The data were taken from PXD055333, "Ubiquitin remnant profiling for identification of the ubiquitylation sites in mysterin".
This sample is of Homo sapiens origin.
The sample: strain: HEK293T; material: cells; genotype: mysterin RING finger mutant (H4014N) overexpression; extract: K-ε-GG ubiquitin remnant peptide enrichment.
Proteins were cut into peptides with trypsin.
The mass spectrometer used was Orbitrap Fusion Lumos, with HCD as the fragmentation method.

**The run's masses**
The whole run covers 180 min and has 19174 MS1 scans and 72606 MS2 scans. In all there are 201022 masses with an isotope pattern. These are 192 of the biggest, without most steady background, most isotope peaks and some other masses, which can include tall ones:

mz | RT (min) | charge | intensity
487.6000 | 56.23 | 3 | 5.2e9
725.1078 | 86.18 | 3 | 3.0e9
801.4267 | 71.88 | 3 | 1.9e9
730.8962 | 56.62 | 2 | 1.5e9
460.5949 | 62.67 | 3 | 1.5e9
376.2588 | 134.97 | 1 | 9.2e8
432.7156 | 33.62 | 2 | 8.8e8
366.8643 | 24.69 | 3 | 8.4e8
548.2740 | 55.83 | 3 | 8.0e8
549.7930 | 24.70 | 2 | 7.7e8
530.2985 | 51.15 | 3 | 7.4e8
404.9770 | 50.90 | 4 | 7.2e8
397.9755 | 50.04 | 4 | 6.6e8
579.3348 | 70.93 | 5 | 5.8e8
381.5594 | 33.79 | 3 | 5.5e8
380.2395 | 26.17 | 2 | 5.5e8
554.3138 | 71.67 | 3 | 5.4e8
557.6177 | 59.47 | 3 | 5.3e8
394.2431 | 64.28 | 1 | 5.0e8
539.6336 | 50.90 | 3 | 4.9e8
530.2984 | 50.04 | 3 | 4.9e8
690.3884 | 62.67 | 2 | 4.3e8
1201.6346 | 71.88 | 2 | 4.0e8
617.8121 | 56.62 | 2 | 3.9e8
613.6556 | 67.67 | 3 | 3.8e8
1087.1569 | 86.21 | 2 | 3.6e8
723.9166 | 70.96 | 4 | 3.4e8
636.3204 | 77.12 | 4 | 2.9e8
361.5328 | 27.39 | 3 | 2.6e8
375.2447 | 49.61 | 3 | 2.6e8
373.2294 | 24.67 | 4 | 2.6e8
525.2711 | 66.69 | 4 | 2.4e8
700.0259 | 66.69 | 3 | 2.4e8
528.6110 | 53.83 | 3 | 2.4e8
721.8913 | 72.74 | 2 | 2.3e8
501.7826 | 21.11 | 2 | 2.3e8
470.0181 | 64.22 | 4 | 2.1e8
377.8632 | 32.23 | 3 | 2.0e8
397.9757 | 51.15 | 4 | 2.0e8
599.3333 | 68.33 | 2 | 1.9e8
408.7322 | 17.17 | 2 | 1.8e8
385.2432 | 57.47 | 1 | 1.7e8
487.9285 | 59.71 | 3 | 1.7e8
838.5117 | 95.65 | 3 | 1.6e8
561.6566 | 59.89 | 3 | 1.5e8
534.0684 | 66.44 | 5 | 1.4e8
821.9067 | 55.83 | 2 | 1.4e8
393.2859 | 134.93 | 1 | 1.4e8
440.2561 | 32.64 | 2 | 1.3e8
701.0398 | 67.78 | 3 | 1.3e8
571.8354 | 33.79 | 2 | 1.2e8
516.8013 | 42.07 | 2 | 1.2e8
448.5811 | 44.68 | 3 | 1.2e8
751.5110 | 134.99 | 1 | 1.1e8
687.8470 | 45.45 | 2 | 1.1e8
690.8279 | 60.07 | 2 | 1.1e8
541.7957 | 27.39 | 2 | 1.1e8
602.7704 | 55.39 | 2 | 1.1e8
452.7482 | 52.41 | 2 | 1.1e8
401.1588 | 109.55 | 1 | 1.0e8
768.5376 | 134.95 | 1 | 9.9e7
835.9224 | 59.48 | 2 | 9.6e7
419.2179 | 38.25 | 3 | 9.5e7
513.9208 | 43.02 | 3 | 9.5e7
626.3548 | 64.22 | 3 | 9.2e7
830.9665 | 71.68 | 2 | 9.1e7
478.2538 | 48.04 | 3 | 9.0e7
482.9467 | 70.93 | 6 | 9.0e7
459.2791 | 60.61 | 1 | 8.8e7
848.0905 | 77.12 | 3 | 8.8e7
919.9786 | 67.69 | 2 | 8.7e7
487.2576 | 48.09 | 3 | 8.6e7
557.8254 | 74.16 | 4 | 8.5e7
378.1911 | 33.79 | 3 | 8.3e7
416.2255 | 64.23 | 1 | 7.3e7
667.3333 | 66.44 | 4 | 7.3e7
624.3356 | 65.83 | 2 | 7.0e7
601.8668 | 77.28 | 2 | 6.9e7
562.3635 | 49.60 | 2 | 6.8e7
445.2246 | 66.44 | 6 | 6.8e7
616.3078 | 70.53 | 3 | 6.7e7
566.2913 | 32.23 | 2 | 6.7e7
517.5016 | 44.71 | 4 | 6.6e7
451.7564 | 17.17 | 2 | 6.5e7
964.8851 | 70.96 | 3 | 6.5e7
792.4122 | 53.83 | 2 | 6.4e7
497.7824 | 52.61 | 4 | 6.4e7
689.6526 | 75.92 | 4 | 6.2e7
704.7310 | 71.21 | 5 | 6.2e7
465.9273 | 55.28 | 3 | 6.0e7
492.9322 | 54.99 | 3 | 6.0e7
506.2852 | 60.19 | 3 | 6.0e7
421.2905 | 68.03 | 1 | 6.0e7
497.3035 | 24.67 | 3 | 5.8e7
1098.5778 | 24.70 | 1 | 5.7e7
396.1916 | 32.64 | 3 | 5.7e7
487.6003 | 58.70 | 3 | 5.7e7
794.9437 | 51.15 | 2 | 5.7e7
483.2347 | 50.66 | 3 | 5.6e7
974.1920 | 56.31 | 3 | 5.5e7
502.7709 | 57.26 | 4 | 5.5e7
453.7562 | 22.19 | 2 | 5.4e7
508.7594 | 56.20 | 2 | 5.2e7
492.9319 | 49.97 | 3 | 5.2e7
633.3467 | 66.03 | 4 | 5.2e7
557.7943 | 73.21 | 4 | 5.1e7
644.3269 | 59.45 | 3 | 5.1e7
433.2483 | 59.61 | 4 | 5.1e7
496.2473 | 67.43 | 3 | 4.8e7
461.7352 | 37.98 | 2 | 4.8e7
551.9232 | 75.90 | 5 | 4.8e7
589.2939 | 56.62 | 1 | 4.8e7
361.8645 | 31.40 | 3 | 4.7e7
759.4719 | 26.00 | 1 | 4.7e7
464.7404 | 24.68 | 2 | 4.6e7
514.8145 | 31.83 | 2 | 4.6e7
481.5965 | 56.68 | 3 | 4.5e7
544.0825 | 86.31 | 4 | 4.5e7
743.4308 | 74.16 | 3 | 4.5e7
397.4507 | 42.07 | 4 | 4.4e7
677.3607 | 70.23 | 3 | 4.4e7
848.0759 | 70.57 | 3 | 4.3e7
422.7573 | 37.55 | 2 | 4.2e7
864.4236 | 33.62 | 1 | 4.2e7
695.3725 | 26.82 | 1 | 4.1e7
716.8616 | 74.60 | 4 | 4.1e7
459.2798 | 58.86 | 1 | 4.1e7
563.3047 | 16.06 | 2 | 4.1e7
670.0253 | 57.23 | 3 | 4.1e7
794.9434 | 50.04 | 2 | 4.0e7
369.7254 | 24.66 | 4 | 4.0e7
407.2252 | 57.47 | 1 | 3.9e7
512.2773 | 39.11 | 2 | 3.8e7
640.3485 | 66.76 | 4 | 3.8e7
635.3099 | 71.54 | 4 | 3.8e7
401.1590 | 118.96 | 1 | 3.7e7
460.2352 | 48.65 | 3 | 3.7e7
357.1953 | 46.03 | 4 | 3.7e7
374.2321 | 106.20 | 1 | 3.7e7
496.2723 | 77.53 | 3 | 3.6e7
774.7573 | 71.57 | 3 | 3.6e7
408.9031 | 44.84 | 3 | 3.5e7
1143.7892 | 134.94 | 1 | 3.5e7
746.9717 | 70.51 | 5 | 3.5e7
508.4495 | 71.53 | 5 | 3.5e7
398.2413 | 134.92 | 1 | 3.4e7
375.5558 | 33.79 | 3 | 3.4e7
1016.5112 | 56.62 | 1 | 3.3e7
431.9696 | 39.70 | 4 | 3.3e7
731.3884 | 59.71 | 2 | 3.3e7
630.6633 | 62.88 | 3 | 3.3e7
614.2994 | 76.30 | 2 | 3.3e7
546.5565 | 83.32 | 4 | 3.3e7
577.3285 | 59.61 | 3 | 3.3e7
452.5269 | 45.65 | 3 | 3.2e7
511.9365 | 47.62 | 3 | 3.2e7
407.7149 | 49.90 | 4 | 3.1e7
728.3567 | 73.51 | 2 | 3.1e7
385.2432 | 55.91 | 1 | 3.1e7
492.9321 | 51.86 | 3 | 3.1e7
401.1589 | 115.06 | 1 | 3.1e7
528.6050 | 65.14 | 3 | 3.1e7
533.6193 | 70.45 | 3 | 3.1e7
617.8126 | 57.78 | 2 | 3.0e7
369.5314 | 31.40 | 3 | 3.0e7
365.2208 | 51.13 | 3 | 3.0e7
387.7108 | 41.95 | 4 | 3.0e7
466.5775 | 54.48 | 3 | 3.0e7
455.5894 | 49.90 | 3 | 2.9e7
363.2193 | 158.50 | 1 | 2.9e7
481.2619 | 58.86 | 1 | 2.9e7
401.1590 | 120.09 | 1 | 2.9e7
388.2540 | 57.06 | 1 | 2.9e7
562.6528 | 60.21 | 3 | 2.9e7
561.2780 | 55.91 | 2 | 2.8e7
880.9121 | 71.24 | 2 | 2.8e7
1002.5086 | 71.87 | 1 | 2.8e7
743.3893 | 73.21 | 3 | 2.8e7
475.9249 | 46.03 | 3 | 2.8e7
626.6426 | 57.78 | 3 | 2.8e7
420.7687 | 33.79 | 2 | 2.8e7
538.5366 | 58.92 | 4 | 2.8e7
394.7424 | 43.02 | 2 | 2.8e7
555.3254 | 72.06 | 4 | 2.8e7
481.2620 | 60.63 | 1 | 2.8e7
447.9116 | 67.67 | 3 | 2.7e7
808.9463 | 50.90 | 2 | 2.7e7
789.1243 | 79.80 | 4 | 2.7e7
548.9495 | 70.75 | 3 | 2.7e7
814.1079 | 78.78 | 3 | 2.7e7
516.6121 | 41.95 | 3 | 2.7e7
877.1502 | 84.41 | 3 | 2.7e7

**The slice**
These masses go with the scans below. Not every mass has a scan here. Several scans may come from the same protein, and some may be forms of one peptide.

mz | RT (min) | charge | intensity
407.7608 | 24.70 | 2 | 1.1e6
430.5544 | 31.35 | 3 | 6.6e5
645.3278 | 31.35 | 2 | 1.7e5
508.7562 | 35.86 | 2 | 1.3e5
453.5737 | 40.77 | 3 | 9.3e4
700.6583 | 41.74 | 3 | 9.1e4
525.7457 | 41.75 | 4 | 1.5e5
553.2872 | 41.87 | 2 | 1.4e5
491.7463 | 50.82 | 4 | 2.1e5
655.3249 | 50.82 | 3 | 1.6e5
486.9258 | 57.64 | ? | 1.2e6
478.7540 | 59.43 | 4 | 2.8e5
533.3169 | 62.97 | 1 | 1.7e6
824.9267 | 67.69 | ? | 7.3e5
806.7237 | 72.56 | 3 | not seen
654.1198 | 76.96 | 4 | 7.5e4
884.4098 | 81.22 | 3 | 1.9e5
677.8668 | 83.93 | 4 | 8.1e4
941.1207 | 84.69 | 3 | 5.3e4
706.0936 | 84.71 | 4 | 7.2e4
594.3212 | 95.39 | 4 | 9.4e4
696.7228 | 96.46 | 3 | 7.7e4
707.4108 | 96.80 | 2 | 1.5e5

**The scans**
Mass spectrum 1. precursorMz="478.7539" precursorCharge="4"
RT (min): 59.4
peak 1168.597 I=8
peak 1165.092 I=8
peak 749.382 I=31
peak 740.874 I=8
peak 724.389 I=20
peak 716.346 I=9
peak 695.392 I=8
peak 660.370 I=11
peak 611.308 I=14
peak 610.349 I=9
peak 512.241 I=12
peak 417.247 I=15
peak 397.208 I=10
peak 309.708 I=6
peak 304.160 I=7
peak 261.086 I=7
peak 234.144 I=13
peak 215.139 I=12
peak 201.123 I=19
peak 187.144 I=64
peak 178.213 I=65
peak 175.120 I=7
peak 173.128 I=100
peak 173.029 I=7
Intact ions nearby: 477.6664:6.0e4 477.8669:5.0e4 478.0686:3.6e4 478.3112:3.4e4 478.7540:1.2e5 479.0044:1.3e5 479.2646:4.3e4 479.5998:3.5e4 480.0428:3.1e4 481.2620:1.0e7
Likeliest peptide: unknown

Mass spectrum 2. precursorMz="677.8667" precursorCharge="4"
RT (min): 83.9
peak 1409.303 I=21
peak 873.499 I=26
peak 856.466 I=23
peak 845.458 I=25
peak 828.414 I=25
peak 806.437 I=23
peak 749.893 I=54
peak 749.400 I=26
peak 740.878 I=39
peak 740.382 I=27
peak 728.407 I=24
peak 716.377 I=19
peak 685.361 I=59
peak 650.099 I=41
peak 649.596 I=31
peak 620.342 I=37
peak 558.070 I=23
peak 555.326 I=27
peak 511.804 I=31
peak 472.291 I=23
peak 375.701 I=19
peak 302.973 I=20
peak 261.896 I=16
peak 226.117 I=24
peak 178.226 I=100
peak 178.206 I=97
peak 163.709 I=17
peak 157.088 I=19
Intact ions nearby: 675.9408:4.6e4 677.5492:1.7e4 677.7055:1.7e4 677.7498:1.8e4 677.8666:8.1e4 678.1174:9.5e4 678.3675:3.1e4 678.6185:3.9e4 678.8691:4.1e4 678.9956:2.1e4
Likeliest peptide: LPQEFLQK(gg)LQMESPDLPKPLSR
Confidence: fairly confident
Lower-ranked matches: none found
Protein: Cyclin-dependent kinase 18 (CDK18, Q07002)
What each peak is: 472.291 y4; 511.804 y9++; 555.326 y10++; 685.361 y12++; 749.400 y13++; 728.407 b6; 856.466 b7; 845.458 b21+++; 740.382 y13-H2O++; 740.878 y13-NH3++

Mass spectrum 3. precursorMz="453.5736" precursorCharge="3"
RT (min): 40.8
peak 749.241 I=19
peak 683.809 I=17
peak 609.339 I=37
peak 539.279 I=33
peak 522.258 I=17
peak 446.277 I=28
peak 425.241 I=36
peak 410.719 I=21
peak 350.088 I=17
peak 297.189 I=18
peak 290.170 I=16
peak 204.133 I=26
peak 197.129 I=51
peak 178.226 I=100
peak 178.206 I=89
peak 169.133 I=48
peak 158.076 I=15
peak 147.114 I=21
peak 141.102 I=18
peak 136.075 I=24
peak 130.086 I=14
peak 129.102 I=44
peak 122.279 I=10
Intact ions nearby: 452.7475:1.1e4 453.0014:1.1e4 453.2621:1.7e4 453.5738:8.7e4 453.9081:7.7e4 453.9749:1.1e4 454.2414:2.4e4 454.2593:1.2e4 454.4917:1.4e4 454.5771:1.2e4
Likeliest peptide: PVIDNPNYK(gg)GK
Confidence: confident
Lower-ranked matches: none found
Protein: Calnexin (CANX, P27824)
What each peak is: 147.114 y1; 204.133 y2; 446.277 y3; 609.339 y4; 410.719 y6++; 197.129 b2; 425.241 b4; 539.279 b5; 129.102 y1-H2O; 130.086 y1-NH3; 522.258 b5-NH3; 169.133 a2; 136.075 imm(Y)

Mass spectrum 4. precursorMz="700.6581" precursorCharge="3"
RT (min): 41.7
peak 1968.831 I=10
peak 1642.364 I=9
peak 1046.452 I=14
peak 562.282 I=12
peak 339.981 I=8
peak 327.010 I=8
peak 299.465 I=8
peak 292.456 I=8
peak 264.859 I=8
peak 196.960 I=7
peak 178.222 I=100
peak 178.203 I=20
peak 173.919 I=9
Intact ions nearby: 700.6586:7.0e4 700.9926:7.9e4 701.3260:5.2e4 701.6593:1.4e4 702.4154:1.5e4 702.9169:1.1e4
Likeliest peptide: SIRPDNM(ox)SEYSK(gg)QMQR
Confidence: tentative
Lower-ranked matches: none found
Protein: Histone deacetylase 1 (HDAC1, Q13547) (or a close relative), if the peptide is right
What each peak is: 562.282 y4; 1046.452 b9

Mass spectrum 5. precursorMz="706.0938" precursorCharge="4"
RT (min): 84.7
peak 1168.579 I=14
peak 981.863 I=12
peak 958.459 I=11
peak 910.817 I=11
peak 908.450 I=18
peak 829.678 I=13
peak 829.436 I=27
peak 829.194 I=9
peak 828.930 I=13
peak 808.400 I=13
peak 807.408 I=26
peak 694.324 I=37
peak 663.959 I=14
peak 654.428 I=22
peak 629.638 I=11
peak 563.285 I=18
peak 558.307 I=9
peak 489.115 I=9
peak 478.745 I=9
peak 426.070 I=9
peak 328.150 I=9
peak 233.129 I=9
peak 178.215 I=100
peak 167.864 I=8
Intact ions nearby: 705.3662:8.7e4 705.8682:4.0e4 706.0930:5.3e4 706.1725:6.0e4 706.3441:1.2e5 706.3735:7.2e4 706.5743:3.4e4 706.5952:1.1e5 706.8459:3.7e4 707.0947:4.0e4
Likeliest peptide: TPELNLDQFHDK(gg)TPYTIMFGPDK
Confidence: fairly confident
Lower-ranked matches: none found
Protein: Calnexin (CANX, P27824)
What each peak is: 563.285 y5; 694.324 y6; 807.408 y7; 908.450 y8; 1168.579 y10; 328.150 b3

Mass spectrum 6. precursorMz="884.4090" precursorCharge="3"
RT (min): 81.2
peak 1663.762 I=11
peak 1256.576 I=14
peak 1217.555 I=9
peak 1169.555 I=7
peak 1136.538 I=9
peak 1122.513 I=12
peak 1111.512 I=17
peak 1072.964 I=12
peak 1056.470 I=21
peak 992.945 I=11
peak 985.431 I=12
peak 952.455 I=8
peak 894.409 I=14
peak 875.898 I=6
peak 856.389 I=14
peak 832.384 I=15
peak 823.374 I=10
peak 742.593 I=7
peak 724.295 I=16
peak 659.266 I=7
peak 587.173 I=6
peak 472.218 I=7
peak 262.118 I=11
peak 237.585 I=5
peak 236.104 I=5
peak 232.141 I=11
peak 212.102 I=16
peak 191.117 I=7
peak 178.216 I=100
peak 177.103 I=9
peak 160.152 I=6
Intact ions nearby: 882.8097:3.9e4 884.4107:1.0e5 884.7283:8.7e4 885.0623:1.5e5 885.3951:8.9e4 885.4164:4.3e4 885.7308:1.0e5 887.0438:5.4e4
Likeliest peptide: AFPNPYADYNK(gg)SLAEGYFDAAGR
Confidence: fairly confident
Lower-ranked matches: none found
Protein: Glutathione S-transferase LANCL1 (LANCL1, O43813)
What each peak is: 232.141 y2; 856.389 y8; 985.431 y9; 1056.470 y10; 1169.555 y11; 1256.576 y12; 1111.512 y19++; 472.218 y5-NH3; 191.117 a2; 724.295 internal PYADYN

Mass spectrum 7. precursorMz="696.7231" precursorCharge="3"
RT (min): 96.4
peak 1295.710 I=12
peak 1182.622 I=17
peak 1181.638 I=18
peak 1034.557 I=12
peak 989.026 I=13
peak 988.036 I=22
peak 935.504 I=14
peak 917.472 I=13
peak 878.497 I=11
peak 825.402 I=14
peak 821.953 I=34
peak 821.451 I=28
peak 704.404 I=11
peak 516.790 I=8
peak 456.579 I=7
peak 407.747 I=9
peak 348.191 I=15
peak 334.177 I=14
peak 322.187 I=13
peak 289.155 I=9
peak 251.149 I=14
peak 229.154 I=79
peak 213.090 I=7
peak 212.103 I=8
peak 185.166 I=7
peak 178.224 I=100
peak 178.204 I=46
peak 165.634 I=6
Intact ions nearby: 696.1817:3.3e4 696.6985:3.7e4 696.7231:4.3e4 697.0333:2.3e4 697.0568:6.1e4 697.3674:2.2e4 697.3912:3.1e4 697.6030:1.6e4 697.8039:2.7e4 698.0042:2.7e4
Likeliest peptide: IGYIYALLFVNKNFGVEK
Confidence: fairly confident
Lower-ranked matches: none found
Protein: Glutathione S-transferase LANCL1 (LANCL1, O43813)
What each peak is: 821.451 y7; 935.504 y8; 1034.557 y9; 1181.638 y10; 704.404 y12++; 988.036 y17++; 334.177 b3; 917.472 y8-H2O; 348.191 internal IYA

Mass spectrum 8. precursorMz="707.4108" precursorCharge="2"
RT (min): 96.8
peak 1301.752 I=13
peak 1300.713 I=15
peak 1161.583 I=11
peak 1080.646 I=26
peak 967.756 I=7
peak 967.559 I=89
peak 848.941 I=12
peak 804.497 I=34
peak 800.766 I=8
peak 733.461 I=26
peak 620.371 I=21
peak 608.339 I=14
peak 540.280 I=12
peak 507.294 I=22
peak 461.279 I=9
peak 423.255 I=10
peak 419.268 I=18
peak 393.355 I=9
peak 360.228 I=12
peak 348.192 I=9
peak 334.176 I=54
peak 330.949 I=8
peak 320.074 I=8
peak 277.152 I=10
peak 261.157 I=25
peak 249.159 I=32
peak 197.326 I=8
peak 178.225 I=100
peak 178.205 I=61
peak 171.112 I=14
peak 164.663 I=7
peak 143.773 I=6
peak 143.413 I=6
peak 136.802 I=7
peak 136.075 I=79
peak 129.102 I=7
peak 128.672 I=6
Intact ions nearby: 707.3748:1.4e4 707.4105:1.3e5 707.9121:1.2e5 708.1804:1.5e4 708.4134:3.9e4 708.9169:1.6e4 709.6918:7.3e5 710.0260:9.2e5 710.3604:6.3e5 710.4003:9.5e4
Compared with scan 7, this peptide measures about 674.34 Da lighter. Shared peaks include scan 7's b3. Moved by the same mass: scan 7's y8 to 261.157 (y2 here), y10 to 507.294 (y4 here).
Likeliest peptide: IGYIYALLFVNK
Confidence: confident
Lower-ranked matches: none found
Protein: Glutathione S-transferase LANCL1 (LANCL1, O43813)
What each peak is: 261.157 y2; 360.228 y3; 507.294 y4; 620.371 y5; 733.461 y6; 804.497 y7; 967.559 y8; 1080.646 y9; 1300.713 y11; 171.112 b2; 334.176 b3; 129.102 y1-H2O; 249.159 internal YI-CO; 277.152 internal YI; 348.192 internal IYA; 461.279 internal IYAL; 136.075 imm(Y)

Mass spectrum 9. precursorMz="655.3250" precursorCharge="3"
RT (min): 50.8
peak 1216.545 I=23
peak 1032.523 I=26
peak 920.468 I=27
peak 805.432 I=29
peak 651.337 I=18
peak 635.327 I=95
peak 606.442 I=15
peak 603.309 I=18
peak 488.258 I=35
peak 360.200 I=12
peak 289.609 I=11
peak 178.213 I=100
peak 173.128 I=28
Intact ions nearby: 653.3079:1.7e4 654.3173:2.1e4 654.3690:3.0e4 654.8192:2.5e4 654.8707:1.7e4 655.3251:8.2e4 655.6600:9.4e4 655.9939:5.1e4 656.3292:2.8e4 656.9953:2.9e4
Likeliest peptide: TVK(gg)HFSTEDGIFQGQR
Confidence: fairly confident
Lower-ranked matches: none found
Protein: WD repeat-containing protein 74 (WDR74, Q6RFH5)
What each peak is: 360.200 y3; 488.258 y4; 635.327 y5; 805.432 y7; 920.468 y8; 173.128 a2

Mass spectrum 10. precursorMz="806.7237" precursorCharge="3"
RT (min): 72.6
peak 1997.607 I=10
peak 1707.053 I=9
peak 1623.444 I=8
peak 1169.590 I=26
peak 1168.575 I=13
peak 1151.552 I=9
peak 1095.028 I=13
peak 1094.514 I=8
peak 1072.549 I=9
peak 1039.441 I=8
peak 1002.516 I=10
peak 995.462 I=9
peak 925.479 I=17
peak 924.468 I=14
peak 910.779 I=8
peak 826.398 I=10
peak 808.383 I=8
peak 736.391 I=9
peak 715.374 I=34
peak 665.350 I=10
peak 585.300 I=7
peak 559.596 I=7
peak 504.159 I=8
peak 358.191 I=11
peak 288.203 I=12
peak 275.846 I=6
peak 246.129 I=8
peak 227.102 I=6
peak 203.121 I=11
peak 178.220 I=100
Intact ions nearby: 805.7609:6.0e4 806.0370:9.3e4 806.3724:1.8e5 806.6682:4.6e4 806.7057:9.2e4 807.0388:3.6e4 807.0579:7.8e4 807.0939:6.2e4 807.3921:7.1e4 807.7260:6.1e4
Likeliest peptide: VMTVSFHK(gg)YGEYFPGTGDLR
Confidence: tentative
Lower-ranked matches: none found
Protein: Histone deacetylase 1 (HDAC1, Q13547) (or a close relative), if the peptide is right
What each peak is: 288.203 y2; 715.374 y7; 358.191 y7++; 1094.514 y18++; 1151.552 y19-NH3++; 203.121 a2

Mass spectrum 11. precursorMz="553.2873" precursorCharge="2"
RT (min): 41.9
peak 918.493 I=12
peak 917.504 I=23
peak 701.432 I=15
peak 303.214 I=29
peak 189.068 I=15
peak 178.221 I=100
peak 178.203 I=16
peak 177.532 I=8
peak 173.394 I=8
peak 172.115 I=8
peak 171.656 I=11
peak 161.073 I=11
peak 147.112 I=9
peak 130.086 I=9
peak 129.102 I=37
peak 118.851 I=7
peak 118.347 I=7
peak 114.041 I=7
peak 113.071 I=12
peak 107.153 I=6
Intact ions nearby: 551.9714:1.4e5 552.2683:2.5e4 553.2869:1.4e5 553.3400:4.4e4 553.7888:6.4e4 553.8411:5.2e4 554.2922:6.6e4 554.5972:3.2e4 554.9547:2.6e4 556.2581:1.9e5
Likeliest peptide: GMSEALVDKR
Confidence: leaning
Lower-ranked matches: none found
Protein: RAB11-binding protein RELCH (RELCH, Q9P260), if the peptide is right
What each peak is: 303.214 y2; 701.432 y6; 917.504 y8; 189.068 b2; 161.073 a2

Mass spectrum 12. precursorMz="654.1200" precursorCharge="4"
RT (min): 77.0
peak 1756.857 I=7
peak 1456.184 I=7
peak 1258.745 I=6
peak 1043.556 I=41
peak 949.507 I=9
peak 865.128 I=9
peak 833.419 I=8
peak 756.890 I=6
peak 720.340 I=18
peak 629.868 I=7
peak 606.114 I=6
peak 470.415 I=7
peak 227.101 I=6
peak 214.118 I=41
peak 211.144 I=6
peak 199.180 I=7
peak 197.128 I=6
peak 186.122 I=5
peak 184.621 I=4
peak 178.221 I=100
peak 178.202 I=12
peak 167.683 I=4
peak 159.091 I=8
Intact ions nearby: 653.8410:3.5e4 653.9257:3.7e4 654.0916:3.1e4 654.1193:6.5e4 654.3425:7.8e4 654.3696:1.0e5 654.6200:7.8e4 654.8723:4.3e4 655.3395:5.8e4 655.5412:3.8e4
Likeliest peptide: VNVPVIGGHAGK(gg)TIIPLISQC(cam)TPK
Confidence: tentative
Lower-ranked matches: none found
Protein: Malate dehydrogenase, mitochondrial (MDH2, P40926), if the peptide is right
What each peak is: 720.340 y6; 833.419 y7; 1043.556 y9; 214.118 b2; 186.122 a2

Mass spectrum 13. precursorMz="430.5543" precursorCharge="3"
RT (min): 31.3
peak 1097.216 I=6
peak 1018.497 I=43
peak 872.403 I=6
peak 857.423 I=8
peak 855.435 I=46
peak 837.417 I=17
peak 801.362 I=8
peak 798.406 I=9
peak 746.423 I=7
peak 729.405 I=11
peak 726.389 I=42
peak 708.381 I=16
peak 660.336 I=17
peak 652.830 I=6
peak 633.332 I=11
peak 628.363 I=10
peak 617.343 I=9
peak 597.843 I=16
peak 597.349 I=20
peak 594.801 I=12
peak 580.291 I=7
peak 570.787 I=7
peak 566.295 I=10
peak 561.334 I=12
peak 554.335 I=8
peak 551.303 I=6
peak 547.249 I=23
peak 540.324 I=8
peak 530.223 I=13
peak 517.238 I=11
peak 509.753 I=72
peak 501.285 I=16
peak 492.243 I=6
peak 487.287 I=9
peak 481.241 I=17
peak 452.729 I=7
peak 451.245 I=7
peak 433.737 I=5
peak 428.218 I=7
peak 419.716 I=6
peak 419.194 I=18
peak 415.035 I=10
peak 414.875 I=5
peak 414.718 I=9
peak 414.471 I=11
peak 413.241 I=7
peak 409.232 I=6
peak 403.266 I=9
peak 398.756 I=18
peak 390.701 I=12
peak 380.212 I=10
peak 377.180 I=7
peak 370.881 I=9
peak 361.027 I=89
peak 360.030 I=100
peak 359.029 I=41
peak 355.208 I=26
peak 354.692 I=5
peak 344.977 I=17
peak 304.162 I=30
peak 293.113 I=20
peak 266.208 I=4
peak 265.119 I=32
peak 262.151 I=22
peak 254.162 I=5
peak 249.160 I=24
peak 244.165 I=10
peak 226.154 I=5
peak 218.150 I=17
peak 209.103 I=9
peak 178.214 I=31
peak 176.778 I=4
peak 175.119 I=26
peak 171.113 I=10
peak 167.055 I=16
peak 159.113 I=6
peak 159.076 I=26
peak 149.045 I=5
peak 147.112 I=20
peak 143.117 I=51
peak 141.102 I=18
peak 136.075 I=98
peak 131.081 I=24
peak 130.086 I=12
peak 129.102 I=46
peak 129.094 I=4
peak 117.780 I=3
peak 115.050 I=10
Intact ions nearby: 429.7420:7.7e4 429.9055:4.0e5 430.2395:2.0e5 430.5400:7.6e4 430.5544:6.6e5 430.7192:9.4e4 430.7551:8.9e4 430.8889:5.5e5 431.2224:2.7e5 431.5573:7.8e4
Likeliest peptide: TGIYEEK(gg)HAK
Confidence: confident
Lower-ranked matches: none found
Protein: Calnexin (CANX, P27824)
What each peak is: 147.112 y1; 218.150 y2; 355.208 y3; 597.349 y4; 726.389 y5; 855.435 y6; 428.218 y6++; 1018.497 y7; 509.753 y7++; 566.295 y8++; 594.801 y9++; 159.076 b2; 129.102 y1-H2O; 130.086 y1-NH3; 708.381 y5-H2O; 354.692 y5-H2O++; 837.417 y6-H2O; 131.081 a2; 244.165 a3; 451.245 internal K(gg)HA; 136.075 imm(Y)

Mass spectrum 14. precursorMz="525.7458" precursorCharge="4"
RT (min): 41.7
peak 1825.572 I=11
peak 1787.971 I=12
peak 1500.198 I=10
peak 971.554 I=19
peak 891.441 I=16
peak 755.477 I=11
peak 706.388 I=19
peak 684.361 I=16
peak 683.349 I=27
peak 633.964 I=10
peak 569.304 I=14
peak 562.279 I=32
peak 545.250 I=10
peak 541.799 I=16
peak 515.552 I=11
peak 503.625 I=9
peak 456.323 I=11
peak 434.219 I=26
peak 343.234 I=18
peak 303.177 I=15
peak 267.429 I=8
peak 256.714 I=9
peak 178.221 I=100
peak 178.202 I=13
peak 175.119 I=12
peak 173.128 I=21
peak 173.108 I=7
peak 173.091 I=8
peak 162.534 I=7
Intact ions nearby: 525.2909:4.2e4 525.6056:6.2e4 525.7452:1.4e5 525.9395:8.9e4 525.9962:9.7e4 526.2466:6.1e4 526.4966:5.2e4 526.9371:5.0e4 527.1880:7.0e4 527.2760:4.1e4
Likeliest peptide: SIRPDNM(ox)SEYSK(gg)QMQR
Confidence: confident
Lower-ranked matches: none found
Protein: Histone deacetylase 1 (HDAC1, Q13547) (or a close relative)
What each peak is: 175.119 y1; 303.177 y2; 434.219 y3; 562.279 y4; 891.441 y6; 633.964 y14+++; 569.304 b5; 683.349 b6; 545.250 y4-NH3; 173.128 a2

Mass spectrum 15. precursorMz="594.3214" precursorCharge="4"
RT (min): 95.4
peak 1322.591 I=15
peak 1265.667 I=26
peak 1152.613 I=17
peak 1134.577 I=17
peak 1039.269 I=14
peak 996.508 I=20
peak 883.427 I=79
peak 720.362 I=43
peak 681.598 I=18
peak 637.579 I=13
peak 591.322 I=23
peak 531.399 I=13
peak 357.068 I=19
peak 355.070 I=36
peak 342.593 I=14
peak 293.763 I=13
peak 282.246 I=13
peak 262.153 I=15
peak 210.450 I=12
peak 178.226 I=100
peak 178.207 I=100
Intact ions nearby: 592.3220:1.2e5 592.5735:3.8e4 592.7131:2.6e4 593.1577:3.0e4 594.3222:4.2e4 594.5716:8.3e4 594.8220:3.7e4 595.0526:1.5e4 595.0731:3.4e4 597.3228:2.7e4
Likeliest peptide: LDTDGIHLLSSLLLYESK(gg)SR
Confidence: fairly confident
Lower-ranked matches: none found
Protein: Cyclin-dependent kinase 18 (CDK18, Q07002)
What each peak is: 262.153 y2; 591.322 y4; 720.362 y5; 883.427 y6; 996.508 y7; 1265.667 b12; 1134.577 b11-H2O

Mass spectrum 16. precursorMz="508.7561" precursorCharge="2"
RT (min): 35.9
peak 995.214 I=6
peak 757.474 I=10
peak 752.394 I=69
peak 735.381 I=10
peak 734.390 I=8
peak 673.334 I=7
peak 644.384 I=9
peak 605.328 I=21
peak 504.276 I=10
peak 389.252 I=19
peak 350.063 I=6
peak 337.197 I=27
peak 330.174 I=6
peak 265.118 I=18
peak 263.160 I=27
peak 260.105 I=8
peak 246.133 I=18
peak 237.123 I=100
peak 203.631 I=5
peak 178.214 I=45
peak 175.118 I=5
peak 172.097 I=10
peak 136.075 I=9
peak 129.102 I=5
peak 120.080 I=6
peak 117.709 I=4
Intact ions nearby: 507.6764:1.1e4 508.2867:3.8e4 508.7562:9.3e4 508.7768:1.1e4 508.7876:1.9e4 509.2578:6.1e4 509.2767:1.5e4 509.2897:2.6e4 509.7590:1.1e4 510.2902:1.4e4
Likeliest peptide: TYFTDK(gg)K
Confidence: fairly confident
Lower-ranked matches: none found
Protein: Calnexin (CANX, P27824)
What each peak is: 389.252 y2; 504.276 y3; 605.328 y4; 752.394 y5; 265.118 b2; 129.102 y1-H2O; 734.390 y5-H2O; 237.123 a2; 120.080 imm(F); 136.075 imm(Y)

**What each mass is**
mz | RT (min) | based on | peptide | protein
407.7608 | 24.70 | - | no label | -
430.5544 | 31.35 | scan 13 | TGIYEEK(gg)HAK | CANX
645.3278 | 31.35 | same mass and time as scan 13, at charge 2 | TGIYEEK(gg)HAK | CANX
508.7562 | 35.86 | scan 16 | TYFTDK(gg)K | CANX
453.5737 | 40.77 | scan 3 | PVIDNPNYK(gg)GK | CANX
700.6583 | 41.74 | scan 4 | SIRPDNM(ox)SEYSK(gg)QMQR (uncertain) | HDAC1 (or a close relative), if the peptide is right
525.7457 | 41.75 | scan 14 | SIRPDNM(ox)SEYSK(gg)QMQR | HDAC1 (or a close relative)
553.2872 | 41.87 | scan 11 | GMSEALVDKR (uncertain) | RELCH, if the peptide is right
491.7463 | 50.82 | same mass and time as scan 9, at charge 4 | TVK(gg)HFSTEDGIFQGQR | WDR74
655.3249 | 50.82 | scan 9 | TVK(gg)HFSTEDGIFQGQR | WDR74
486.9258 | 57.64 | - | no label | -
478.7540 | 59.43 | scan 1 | no label | -
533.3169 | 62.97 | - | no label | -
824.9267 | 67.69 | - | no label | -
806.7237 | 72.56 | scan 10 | VMTVSFHK(gg)YGEYFPGTGDLR (uncertain) | HDAC1 (or a close relative), if the peptide is right
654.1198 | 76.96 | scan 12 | VNVPVIGGHAGK(gg)TIIPLISQC(cam)TPK (uncertain) | MDH2, if the peptide is right
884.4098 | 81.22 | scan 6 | AFPNPYADYNK(gg)SLAEGYFDAAGR | LANCL1
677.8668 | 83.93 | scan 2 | LPQEFLQK(gg)LQMESPDLPKPLSR | CDK18
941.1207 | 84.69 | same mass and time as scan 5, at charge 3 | TPELNLDQFHDK(gg)TPYTIMFGPDK | CANX
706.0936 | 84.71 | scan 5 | TPELNLDQFHDK(gg)TPYTIMFGPDK | CANX
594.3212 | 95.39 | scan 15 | LDTDGIHLLSSLLLYESK(gg)SR | CDK18
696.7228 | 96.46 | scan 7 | IGYIYALLFVNKNFGVEK | LANCL1
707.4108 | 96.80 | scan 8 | IGYIYALLFVNK | LANCL1

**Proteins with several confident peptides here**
- Scans 2 and 15: 2 peptides of Cyclin-dependent kinase 18 (CDK18, Q07002). These scans cover residues 105-126 and 394-413 of its 474 residues.
- Scans 3, 5, 13 and 16: 4 peptides of Calnexin (CANX, P27824). These scans cover residues 171-193, 211-220, 228-234 and 372-382 of its 592 residues.
- Scans 6, 7 and 8: 3 peptides of Glutathione S-transferase LANCL1 (LANCL1, O43813). These scans cover residues 5-27 and 156-173 of its 399 residues.